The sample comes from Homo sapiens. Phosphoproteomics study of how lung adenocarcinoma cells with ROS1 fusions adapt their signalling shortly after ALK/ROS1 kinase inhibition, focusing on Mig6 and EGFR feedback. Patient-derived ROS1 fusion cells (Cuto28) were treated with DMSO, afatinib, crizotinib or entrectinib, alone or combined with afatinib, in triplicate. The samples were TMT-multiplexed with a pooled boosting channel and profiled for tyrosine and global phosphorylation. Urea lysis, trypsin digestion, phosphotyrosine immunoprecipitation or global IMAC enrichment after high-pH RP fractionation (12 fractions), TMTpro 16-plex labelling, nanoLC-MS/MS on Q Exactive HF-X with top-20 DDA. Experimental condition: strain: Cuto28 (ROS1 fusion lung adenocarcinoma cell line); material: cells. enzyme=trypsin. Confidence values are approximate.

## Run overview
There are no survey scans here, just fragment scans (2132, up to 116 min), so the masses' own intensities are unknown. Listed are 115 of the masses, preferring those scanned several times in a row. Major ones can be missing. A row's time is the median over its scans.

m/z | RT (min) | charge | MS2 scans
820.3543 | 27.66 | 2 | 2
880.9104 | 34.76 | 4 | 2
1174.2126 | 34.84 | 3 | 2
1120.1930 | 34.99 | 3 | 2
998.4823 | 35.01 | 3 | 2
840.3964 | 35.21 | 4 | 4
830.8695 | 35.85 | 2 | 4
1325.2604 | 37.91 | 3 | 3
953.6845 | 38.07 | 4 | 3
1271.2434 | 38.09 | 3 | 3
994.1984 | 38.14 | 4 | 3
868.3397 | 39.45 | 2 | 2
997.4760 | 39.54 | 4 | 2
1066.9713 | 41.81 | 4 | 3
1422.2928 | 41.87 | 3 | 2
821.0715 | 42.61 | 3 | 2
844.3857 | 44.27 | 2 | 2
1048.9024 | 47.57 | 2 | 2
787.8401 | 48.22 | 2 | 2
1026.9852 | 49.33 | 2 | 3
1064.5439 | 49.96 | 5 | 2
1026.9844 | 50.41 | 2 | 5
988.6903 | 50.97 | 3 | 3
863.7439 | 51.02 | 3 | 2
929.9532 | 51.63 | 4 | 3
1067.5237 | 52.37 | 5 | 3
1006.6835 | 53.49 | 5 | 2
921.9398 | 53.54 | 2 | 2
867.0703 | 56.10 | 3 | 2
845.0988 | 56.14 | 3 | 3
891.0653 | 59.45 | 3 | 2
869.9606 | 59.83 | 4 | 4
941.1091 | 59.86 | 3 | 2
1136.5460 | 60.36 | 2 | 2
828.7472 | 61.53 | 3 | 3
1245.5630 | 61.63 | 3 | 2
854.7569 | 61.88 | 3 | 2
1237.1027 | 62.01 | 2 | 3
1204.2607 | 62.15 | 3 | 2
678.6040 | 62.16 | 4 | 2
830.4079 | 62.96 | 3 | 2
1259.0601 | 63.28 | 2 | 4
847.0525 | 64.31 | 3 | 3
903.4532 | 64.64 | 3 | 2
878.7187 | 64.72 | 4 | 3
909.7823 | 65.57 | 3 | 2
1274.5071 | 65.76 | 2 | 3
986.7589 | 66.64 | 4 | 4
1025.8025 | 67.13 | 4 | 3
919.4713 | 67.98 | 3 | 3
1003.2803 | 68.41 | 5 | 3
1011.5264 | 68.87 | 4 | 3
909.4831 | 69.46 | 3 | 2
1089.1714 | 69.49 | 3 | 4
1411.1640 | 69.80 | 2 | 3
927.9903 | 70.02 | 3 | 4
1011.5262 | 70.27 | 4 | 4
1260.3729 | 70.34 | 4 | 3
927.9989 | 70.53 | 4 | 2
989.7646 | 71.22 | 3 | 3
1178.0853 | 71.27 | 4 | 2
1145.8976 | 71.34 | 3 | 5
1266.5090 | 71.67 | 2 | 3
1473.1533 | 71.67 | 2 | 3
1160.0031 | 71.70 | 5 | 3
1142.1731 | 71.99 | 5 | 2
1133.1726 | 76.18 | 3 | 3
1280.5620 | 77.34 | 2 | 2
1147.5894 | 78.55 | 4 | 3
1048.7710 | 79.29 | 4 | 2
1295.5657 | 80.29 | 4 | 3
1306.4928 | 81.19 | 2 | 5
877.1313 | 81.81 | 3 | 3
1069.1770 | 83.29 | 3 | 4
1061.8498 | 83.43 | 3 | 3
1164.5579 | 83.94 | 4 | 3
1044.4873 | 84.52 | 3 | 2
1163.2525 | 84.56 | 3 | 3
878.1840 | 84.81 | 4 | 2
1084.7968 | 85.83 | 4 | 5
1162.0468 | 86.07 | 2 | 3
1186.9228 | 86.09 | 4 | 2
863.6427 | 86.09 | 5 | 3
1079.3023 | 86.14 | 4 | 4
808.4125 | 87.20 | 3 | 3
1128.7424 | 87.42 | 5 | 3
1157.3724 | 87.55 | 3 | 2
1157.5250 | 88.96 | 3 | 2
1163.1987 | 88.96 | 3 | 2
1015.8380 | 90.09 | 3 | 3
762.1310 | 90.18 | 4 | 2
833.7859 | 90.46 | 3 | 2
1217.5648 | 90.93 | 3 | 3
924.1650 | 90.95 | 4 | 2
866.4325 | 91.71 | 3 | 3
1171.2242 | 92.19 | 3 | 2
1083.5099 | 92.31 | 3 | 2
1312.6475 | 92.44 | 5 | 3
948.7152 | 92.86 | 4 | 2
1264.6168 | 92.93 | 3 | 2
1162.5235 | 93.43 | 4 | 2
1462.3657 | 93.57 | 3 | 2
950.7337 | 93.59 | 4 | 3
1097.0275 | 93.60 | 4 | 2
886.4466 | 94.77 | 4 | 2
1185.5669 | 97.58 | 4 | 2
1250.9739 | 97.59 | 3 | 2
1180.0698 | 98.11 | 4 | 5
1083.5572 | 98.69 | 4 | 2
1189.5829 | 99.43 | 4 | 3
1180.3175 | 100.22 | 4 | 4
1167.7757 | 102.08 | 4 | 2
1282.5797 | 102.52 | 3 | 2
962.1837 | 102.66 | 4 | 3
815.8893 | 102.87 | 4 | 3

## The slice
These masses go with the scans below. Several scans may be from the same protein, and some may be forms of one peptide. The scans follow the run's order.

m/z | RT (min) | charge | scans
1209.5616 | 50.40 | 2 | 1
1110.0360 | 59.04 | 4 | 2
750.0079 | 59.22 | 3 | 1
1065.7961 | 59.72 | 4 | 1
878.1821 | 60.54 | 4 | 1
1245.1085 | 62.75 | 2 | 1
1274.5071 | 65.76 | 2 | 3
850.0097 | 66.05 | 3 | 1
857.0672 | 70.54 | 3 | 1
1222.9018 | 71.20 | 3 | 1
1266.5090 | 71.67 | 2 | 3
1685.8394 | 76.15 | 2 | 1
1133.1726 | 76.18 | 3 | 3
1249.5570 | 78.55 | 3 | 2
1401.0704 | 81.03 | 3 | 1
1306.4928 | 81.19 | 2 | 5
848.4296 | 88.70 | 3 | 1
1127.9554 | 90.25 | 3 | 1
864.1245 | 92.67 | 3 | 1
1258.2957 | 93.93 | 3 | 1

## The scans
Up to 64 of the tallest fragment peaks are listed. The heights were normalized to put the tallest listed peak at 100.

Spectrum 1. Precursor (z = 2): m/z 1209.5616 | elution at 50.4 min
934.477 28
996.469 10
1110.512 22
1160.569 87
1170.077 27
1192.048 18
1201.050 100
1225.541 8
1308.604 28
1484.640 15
Ion assignments:
p-NH3++	1201.050
p-H3PO4++	1160.569
b7	934.477
b10	1308.604
y7	1110.512
y10	1484.640
y6	996.469
y8	1225.541
Proposed peptide: (tmtpro)-TGVAGEDMQDNSGTY(ph)GK(tmtpro)
ID confidence: highly likely, 90%
Other candidates: none
Protein: Protein kinase C delta type (PRKCD, Q05655)

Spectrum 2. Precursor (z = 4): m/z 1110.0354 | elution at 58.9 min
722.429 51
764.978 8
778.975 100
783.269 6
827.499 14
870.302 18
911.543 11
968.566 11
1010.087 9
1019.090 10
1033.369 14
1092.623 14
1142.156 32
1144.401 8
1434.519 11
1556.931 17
Ion assignments:
b8++	778.975
b7++	722.429
b15++	1142.156
y6	870.302
b8	1556.931
b9++	827.499
b14++	1092.623
y7	1033.369
b11++	911.543
y11	1434.519
b12++	968.566
b13++	1019.090
b13-H2O++	1010.087
y8-NH3	1144.401
y5	783.269
Proposed peptide: (tmtpro)-K(tmtpro)HQVVQDLPPANTFVGTGDTTSTGSEQYSDY(ph)SYR
ID confidence: about even, 45%
Other candidates: (tmtpro)-K(tmtpro)HQVVQDLPPANTFVGTGDTTSTGSEQYSDYSY(ph)R (about even, 45%)
Protein: Protocadherin-1 (PCDH1, Q08174)

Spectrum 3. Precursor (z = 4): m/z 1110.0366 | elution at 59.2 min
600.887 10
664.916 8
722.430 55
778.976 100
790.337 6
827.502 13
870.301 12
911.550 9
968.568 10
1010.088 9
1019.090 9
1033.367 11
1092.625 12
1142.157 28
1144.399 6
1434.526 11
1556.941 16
Ion assignments:
b8++	778.976
b7++	722.430
b15++	1142.157
b8	1556.941
b9++	827.502
b14++	1092.625
y6	870.301
y11	1434.526
y7	1033.367
b5++	600.887
b12++	968.568
b13++	1019.090
b11++	911.550
b13-H2O++	1010.088
b6++	664.916
y8-NH3	1144.399
Proposed peptide: (tmtpro)-K(tmtpro)HQVVQDLPPANTFVGTGDTTSTGSEQYSDY(ph)SYR
ID confidence: about even, 50%
Other candidates: (tmtpro)-K(tmtpro)HQVVQDLPPANTFVGTGDTTSTGSEQYSDYSY(ph)R (less likely, 25%); (tmtpro)-K(tmtpro)HQVVQDLPPANTFVGTGDTTSTGSEQY(ph)SDYSYR (less likely, 10%)
Protein: Protocadherin-1 (PCDH1, Q08174)

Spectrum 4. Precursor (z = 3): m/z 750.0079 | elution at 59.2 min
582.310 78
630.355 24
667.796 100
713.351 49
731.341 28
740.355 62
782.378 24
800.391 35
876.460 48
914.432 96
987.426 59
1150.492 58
Ion assignments:
y10++	667.796
b5	914.432
y7	987.426
y8	1150.492
b3	713.351
b4	800.391
y5	630.355
b4-H2O	782.378
Proposed peptide: (tmtpro)-NYMSNPSYNY(ph)EIVNR
ID confidence: highly likely, 95%
Other candidates: none
Protein: Cytoplasmic dynein 1 heavy chain 1 (DYNC1H1, Q14204)

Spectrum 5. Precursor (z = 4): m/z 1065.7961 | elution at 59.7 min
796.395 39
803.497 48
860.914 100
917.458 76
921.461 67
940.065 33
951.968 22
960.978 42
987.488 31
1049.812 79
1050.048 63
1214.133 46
Ion assignments:
b12++	860.914
b13++	917.458
b5	921.461
y9++	803.497
y16++	1214.133
b14++	960.978
b11++	796.395
y12++	940.065
b15-H2O++	987.488
b14-H2O++	951.968
Proposed peptide: (tmtpro)-SREEDPTLTEEEISAM(ox)Y(ph)SSVNK(tmtpro)PGQLVNK(tmtpro)
ID confidence: more likely than not, 80%
Other candidates: (tmtpro)-SREEDPTLTEEEISAMY(ph)SSVNK(tmtpro)P(ox)GQLVNK(tmtpro) (less likely, 5%); anything else (less likely, 15%)
Protein: Phosphoprotein associated with glycosphingolipid-enriched microdomains 1 (PAG1, Q9NWQ8)

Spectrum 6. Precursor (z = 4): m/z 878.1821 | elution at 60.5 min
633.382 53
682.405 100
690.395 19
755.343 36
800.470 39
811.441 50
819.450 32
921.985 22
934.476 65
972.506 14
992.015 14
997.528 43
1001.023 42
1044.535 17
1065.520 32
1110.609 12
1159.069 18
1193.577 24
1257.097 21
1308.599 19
Ion assignments:
y4	682.405
b7	934.476
b4	633.382
y5	811.441
y6	997.528
y12++	1001.023
y9++	800.470
b8	1065.520
b6	819.450
b9	1193.577
y10++	921.985
b18++	1257.097
b10	1308.599
y15++	1159.069
y13++	1044.535
y11++	972.506
y12-H2O++	992.015
y7	1110.609
Proposed peptide: (tmtpro)-TGVAGEDMQDNSGTY(ph)GK(tmtpro)IWEGSSK(tmtpro)
ID confidence: almost certain, 99%
Other candidates: none
Protein: Protein kinase C delta type (PRKCD, Q05655)

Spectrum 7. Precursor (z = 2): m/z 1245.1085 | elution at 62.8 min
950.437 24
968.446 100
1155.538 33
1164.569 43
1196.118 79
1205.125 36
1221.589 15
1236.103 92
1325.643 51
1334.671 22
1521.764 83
Ion assignments:
b7	968.446
p-H2O++	1236.103
y10	1521.764
p-H3PO4++	1196.118
y8	1325.643
b9	1164.569
y6	1155.538
b7-H2O	950.437
b11	1334.671
b10	1221.589
Proposed peptide: (tmtpro)-SDSASSEPVGIY(ph)QGFEK(tmtpro)
ID confidence: highly likely, 90%
Other candidates: none
Protein: Protein kinase C delta type (PRKCD, Q05655)

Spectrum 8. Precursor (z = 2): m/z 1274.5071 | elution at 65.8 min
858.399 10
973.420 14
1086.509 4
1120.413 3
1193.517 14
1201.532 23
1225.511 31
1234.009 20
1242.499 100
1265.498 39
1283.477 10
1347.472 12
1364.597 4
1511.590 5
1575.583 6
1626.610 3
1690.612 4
Ion assignments:
p-CH4SO++	1242.499
p-H2O++	1265.498
p-H3PO4++	1225.511
b8	1201.532
b6	973.420
y11	1347.472
b5	858.399
y11-CH4SO	1283.477
y13	1575.583
y13-CH4SO	1511.590
b9	1364.597
b7	1086.509
y14	1690.612
y14-CH4SO	1626.610
y10-CH4SO	1120.413
Proposed peptide: (tmtpro)-SMGYDDLDYGM(ox)MSDY(ph)GTAR
ID confidence: more likely than not, 75%
Other candidates: (tmtpro)-SMGYDDLDY(ph)GM(ox)MSDYGTAR (less likely, 10%); anything else (less likely, 15%)
Protein: Catenin delta-1 (CTNND1, O60716)

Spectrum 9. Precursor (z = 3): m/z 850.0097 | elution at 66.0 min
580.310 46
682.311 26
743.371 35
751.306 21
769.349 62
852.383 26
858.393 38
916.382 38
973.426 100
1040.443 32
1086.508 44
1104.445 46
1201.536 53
Ion assignments:
b6	973.426
y7	769.349
b8	1201.536
b3	580.310
y10	1104.445
b7	1086.508
y8	916.382
b5	858.393
b4	743.371
y10-CH4SO	1040.443
y8-CH4SO	852.383
y6	682.311
Proposed peptide: (tmtpro)-SMGYDDLDY(ph)GMM(ox)SDYGTAR
ID confidence: highly likely, 95%
Other candidates: none
Protein: Catenin delta-1 (CTNND1, O60716)

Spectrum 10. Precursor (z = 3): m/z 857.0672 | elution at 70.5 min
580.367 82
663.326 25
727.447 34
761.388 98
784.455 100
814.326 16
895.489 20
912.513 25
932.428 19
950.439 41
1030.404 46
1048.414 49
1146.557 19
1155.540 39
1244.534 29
Ion assignments:
y4	784.455
y10++	761.388
y2	580.367
b7	1048.414
b7-H2O	1030.404
b7-H3PO4	950.439
y6	1155.540
b9	1244.534
y5	912.513
y8++	663.326
y5-NH3	895.489
b9-H3PO4	1146.557
b5-H2O	814.326
Proposed peptide: (tmtpro)-SDS(ph)ASSEPVGIY(ph)QGFEK(tmtpro)
ID confidence: about even, 45%
Other candidates: (tmtpro)-S(ph)DSASSEPVGIY(ph)QGFEK(tmtpro) (less likely, 20%); (tmtpro)-SDSAS(ph)SEPVGIY(ph)QGFEK(tmtpro) (less likely, 20%)
Protein: Protein kinase C delta type (PRKCD, Q05655)

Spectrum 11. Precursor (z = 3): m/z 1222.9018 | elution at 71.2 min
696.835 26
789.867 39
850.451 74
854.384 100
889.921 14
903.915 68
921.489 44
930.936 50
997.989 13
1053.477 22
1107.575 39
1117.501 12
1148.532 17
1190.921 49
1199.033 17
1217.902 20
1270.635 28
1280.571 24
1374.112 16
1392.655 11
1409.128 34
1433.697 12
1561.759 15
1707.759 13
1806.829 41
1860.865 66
Ion assignments:
b11++	854.384
y7	850.451
b12++	903.915
y15	1860.865
y15++	930.936
y8	921.489
b12	1806.829
y9	1107.575
b10++	789.867
b20++	1409.128
y10	1270.635
b8++	696.835
b18++	1280.571
b15++	1053.477
b17++	1199.033
b6	1148.532
y12	1561.759
b11	1707.759
y11	1433.697
b16++	1117.501
b8	1392.655
Proposed peptide: (tmtpro)-LRSY(ph)EDMIGEEVPSDQYYWAPLAQHER
ID confidence: highly likely, 90%
Other candidates: none
Protein: Catenin delta-1 (CTNND1, O60716)

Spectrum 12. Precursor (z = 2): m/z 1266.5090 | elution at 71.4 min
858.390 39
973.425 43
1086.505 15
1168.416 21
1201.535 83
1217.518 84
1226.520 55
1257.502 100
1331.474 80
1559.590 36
Compared with scan 9, the neutral mass is about 16.00 Da lighter. Shared peaks include scan 9's b5, b6, b7 and b8.
Ion assignments:
p-H2O++	1257.502
p-H3PO4++	1217.518
b8	1201.535
y11	1331.474
b6	973.425
b5	858.390
y13	1559.590
y10	1168.416
b7	1086.505
Proposed peptide: (tmtpro)-SMGYDDLDYGMMSDY(ph)GTAR
ID confidence: highly likely, 85%
Other candidates: anything else (less likely, 15%)
Protein: Catenin delta-1 (CTNND1, O60716)

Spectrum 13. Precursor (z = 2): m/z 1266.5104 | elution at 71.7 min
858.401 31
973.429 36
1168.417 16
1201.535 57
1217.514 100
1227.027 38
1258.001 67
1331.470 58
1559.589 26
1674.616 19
Same precursor as scan 12 and at about the same time. Recurring here: that scan's b5, b6, b8, y10, y11 and y13.
Ion assignments:
p-H3PO4++	1217.514
p-NH3++	1258.001
y11	1331.470
b8	1201.535
b6	973.429
b5	858.401
y13	1559.589
y14	1674.616
y10	1168.417
Proposed peptide: (tmtpro)-SMGYDDLDYGMMSDY(ph)GTAR
ID confidence: about even, 60%
Other candidates: anything else (about even, 40%)
Protein: Catenin delta-1 (CTNND1, O60716), if the peptide is right

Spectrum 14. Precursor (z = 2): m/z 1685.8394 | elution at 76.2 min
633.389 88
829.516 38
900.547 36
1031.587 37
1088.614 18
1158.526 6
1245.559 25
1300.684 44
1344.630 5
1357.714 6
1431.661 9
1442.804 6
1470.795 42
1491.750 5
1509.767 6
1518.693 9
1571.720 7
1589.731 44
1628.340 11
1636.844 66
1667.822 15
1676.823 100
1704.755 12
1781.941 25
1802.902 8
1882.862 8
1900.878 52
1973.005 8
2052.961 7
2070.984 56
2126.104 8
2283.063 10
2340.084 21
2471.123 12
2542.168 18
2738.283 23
Ion assignments:
p-H2O++	1676.823
b3	633.389
p-H3PO4++	1636.844
y19	2070.984
y17	1900.878
y14	1589.731
b10	1300.684
b12	1470.795
b5	829.516
b7	1031.587
b6	900.547
y10	1245.559
b15	1781.941
y26	2738.283
y22	2340.084
b8	1088.614
y24	2542.168
y23	2471.123
y15	1704.755
y21	2283.063
y13	1518.693
y12	1431.661
y17-H2O	1882.862
b19	2126.104
y19-H2O	2052.961
y14-H2O	1571.720
b11	1357.714
a12	1442.804
y9	1158.526
y11	1344.630
Proposed peptide: (tmtpro)-TVQPVAMGPDGLPVDASSVSNNY(ph)IQTLGR
ID confidence: almost certain, 99%
Other candidates: none
Protein: Catenin delta-1 (CTNND1, O60716)

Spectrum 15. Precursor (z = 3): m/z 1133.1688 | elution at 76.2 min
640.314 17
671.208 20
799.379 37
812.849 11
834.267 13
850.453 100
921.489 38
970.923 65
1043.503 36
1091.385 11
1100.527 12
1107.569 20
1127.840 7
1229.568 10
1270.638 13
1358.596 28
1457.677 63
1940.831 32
Compared with scan 11, this peptide measures about 269.20 Da lighter. The peaks in common include scan 11's y7, y8, y9 and y10.
Ion assignments:
y7	850.453
y15++	970.923
b10	1457.677
y8	921.489
b4	799.379
b6	1043.503
y15	1940.831
y9	1107.569
int. PSDQY(ph)	671.208
y5	640.314
y10	1270.638
int. PSDQY(ph)Y	834.267
b7	1100.527
y12-NH3++	812.849
b8	1229.568
Proposed peptide: (tmtpro)-SYEDMIGEEVPSDQY(ph)YWAPLAQHER
ID confidence: more likely than not, 80%
Other candidates: (tmtpro)-SYEDMIGEEVPSDQYY(ph)WAPLAQHER (less likely, 5%); anything else (less likely, 15%)
Protein: Catenin delta-1 (CTNND1, O60716)

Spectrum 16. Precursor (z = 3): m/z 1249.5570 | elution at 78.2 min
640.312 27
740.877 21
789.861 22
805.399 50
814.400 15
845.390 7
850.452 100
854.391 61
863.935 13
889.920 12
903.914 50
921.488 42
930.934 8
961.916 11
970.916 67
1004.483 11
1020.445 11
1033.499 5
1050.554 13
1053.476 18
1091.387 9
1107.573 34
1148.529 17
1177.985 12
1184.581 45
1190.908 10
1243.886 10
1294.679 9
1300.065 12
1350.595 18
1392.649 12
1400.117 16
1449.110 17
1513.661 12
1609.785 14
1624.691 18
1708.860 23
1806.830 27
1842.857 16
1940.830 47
Relative to scan 11, this peptide measures about 79.97 Da heavier. Shared peaks include that scan's b10++, b11++, b12, b12++, b15++, y7, y8 and y9. Moved by the same mass, divided by the ion's charge: that scan's b20++ to 1449.110, y10 to 1350.595, y11 to 1513.661, y15 to 1940.830, y15++ to 970.916.
Ion assignments:
y7	850.452
y15++	970.916
b11++	854.391
b11-H3PO4++	805.399
b12++	903.914
y15	1940.830
y8	921.488
y9	1107.573
y5	640.312
b12	1806.830
b12-H3PO4	1708.860
b10++	789.861
b10-H3PO4++	740.877
y10	1350.595
y12-NH3	1624.691
b15++	1053.476
b6	1148.529
b20++	1449.110
b20-H3PO4++	1400.117
b11-H3PO4	1609.785
b6-H3PO4	1050.554
b8	1392.649
y11	1513.661
y21++	1300.065
y15-H2O++	961.916
b15-H3PO4++	1004.483
y16++	1020.445
p-NH3+++	1243.886
b8-H3PO4	1294.679
b5	1033.499
Proposed peptide: (tmtpro)-LRS(ph)YEDMIGEEVPSDQYY(ph)WAPLAQHER
ID confidence: more likely than not, 80%
Other candidates: (tmtpro)-LRS(ph)YEDMIGEEVPSDQY(ph)YWAPLAQHER (less likely, 15%)
Protein: Catenin delta-1 (CTNND1, O60716)

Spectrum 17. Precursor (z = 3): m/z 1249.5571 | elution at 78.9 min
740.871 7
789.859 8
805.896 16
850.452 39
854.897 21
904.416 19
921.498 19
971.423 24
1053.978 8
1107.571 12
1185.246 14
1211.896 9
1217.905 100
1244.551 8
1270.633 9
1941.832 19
Ion assignments:
y7	850.452
y8	921.498
y9	1107.571
y10	1270.633
b10++	789.859
b10-H3PO4++	740.871
Proposed peptide: (tmtpro)-LRS(ph)YEDMIGEEVPSDQY(ph)YWAPLAQHER
ID confidence: less likely, 15%
Other candidates: (tmtpro)-LRSY(ph)EDMIGEEVPS(ph)DQYYWAPLAQHER (less likely, 15%); (tmtpro)-LRSY(ph)EDMIGEEVPSDQY(ph)YWAPLAQHER (less likely, 15%); (tmtpro)-LRS(ph)YEDMIGEEVPS(ph)DQYYWAPLAQHER (less likely, 10%); anything else (about even, 45%)
Protein: Catenin delta-1 (CTNND1, O60716), if the peptide is right

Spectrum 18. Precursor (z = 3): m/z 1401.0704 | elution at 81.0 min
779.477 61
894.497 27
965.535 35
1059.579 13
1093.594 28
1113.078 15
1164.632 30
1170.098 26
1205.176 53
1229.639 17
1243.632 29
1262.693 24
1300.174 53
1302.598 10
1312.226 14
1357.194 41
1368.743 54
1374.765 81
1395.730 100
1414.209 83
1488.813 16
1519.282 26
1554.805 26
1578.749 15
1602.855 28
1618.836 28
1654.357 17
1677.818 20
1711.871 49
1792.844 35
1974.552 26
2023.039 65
Ion assignments:
b18++	1414.209
y10	1374.765
y4	779.477
b16++	1300.174
y16++	1205.176
b24++	1711.871
b17++	1357.194
y6	965.535
b12	1792.844
y8	1164.632
b15++	1243.632
y12	1602.855
b22++	1618.836
y7	1093.594
y5	894.497
b21++	1554.805
b20++	1519.282
b14++	1170.098
y17++	1262.693
b11	1677.818
b23++	1654.357
y11	1488.813
b10	1578.749
b13++	1113.078
y18++	1312.226
b7	1059.579
b8	1302.598
Proposed peptide: (ac)-AQQAADK(tmtpro)Y(ph)LYVDK(tmtpro)NFINNPLAQADWAAK(tmtpro)
ID confidence: highly likely, 90%
Other candidates: (ac)-AQQAADK(tmtpro)YLY(ph)VDK(tmtpro)NFINNPLAQADWAAK(tmtpro) (less likely, 5%)
Protein: Myosin-9 (MYH9, P35579)

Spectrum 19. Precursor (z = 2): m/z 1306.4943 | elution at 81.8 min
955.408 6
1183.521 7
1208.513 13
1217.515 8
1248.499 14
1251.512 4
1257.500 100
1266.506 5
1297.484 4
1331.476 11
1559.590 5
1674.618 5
Ion assignments:
p-H3PO4++	1257.500
y11	1331.476
b8-H3PO4	1183.521
b6-H3PO4	955.408
y13	1559.590
y14	1674.618
p-H2O++	1297.484
Proposed peptide: (tmtpro)-S(ph)MGYDDLDYGMMSDY(ph)GTAR
ID confidence: less likely, 30%
Other candidates: (tmtpro)-S(ph)MGYDDLDY(ph)GMMSDYGTAR (less likely, 25%); anything else (about even, 45%)
Protein: Catenin delta-1 (CTNND1, O60716), if the peptide is right

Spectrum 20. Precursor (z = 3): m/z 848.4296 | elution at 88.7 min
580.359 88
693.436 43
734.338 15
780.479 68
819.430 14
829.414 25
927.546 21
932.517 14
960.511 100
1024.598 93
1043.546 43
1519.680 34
Ion assignments:
b5	960.511
y6	1024.598
y2	580.359
y4	780.479
b6-H2O	1043.546
y3	693.436
b9	1519.680
b4-H2O	829.414
y5	927.546
b3	734.338
a5	932.517
Proposed peptide: (tmtpro)-Y(ph)VSLITSY(ph)QPFSLEK(tmtpro)
ID confidence: about even, 60%
Other candidates: (tmtpro)-Y(ph)VSLITS(ph)YQPFSLEK(tmtpro) (less likely, 25%); (tmtpro)-Y(ph)VSLIT(ph)SYQPFSLEK(tmtpro) (less likely, 10%)
Protein: Interferon gamma receptor 1 (IFNGR1, P15260)

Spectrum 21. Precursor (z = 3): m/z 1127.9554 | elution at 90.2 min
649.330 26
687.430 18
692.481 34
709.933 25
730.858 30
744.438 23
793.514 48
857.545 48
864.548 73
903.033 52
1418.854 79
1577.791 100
Ion assignments:
b12	1577.791
y11	1418.854
y5	864.548
y15++	903.033
b6	857.545
y4	793.514
y11++	709.933
b4	687.430
Proposed peptide: (tmtpro)-IPTAGIY(ph)GASYVPFAAPATATIATLQK(tmtpro)
ID confidence: about even, 40%
Other candidates: (tmtpro)-IPTAGIYGASY(ph)VPFAAPATATIATLQK(tmtpro) (less likely, 20%); anything else (about even, 40%)
Protein: RNA-binding protein 47 (RBM47, A0AV96), if the peptide is right

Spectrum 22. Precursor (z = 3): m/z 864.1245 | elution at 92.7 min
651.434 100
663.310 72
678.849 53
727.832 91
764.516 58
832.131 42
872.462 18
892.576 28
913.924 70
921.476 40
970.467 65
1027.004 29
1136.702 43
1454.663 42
Ion assignments:
y3	651.434
b8++	727.832
b7++	663.310
b11++	913.924
b12++	970.467
y4	764.516
b8-H3PO4++	678.849
y7	1136.702
b8	1454.663
b12-H3PO4++	921.476
b13++	1027.004
y5	892.576
Proposed peptide: (tmtpro)-RLS(ph)EVIY(ph)EPFQLLSK(tmtpro)
ID confidence: highly likely, 90%
Other candidates: none
Protein: Testis-expressed protein 2 (TEX2, Q8IWB9)

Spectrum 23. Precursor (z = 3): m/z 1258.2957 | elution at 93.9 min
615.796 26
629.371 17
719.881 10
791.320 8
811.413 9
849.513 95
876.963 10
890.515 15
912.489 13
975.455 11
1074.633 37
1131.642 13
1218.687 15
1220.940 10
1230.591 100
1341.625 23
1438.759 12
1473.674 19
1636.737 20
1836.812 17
Ion assignments:
y10	1230.591
b6	849.513
b9	1074.633
y10++	615.796
y11-NH3	1341.625
y13	1636.737
y12	1473.674
y15	1836.812
y8	890.515
b11	1218.687
b10	1131.642
b13	1438.759
y16++	975.455
Proposed peptide: (tmtpro)-GPPPPVGPAGSGYSGGLALAEYDQPY(ph)GGFLDILR
ID confidence: highly likely, 90%
Other candidates: none
Protein: Cyclin-G-associated kinase (GAK, O14976)

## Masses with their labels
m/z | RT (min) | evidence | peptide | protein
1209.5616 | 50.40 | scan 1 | (tmtpro)-TGVAGEDMQDNSGTY(ph)GK(tmtpro) | PRKCD
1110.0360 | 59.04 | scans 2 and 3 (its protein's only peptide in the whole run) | (tmtpro)-K(tmtpro)HQVVQDLPPANTFVGTGDTTSTGSEQYSDY(ph)SYR (site uncertain) | PCDH1 (rests on one peptide)
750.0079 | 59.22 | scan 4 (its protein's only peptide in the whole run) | (tmtpro)-NYMSNPSYNY(ph)EIVNR | DYNC1H1 (rests on one peptide)
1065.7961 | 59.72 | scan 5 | (tmtpro)-SREEDPTLTEEEISAM(ox)Y(ph)SSVNK(tmtpro)PGQLVNK(tmtpro) (site uncertain) | PAG1
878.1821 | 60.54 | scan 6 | (tmtpro)-TGVAGEDMQDNSGTY(ph)GK(tmtpro)IWEGSSK(tmtpro) | PRKCD
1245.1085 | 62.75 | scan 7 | (tmtpro)-SDSASSEPVGIY(ph)QGFEK(tmtpro) | PRKCD
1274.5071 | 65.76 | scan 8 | (tmtpro)-SMGYDDLDYGM(ox)MSDY(ph)GTAR (site uncertain) | CTNND1
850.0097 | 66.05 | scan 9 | (tmtpro)-SMGYDDLDY(ph)GMM(ox)SDYGTAR | CTNND1
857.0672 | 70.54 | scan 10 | (tmtpro)-SDS(ph)ASSEPVGIY(ph)QGFEK(tmtpro) (site uncertain) | PRKCD
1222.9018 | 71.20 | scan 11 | (tmtpro)-LRSY(ph)EDMIGEEVPSDQYYWAPLAQHER | CTNND1
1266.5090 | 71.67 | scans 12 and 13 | (tmtpro)-SMGYDDLDYGMMSDY(ph)GTAR | CTNND1
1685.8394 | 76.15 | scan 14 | (tmtpro)-TVQPVAMGPDGLPVDASSVSNNY(ph)IQTLGR | CTNND1
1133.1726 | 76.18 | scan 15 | (tmtpro)-SYEDMIGEEVPSDQY(ph)YWAPLAQHER (site uncertain) | CTNND1
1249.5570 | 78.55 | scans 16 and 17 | (tmtpro)-LRS(ph)YEDMIGEEVPSDQYY(ph)WAPLAQHER (site uncertain) | CTNND1
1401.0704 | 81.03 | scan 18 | (ac)-AQQAADK(tmtpro)Y(ph)LYVDK(tmtpro)NFINNPLAQADWAAK(tmtpro) (site uncertain) | MYH9
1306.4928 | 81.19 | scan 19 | (tmtpro)-S(ph)MGYDDLDYGMMSDY(ph)GTAR (only a guess) | CTNND1, if the peptide is right
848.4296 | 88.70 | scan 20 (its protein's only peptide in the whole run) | (tmtpro)-Y(ph)VSLITSY(ph)QPFSLEK(tmtpro) (site uncertain) | IFNGR1 (rests on one peptide)
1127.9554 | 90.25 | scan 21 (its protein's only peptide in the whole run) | (tmtpro)-IPTAGIY(ph)GASYVPFAAPATATIATLQK(tmtpro) (only a guess) | RBM47, if the peptide is right (rests on one peptide)
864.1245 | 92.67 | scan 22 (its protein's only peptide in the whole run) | (tmtpro)-RLS(ph)EVIY(ph)EPFQLLSK(tmtpro) | TEX2 (rests on one peptide)
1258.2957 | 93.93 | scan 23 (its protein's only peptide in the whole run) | (tmtpro)-GPPPPVGPAGSGYSGGLALAEYDQPY(ph)GGFLDILR | GAK (rests on one peptide)

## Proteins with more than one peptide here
- Scans 1, 6, 7 and 10: 3 peptides of Protein kinase C delta type (PRKCD, Q05655). These scans cover residues 302-318 and 320-343 of its 676 residues.
- Scans 8, 9, 11, 12, 14, 15 and 16: 4 peptides of Catenin delta-1 (CTNND1, O60716). These scans cover residues 152-180, 288-306 and 318-344 of its 968 residues. Scans 13, 17 and 19 may belong here too.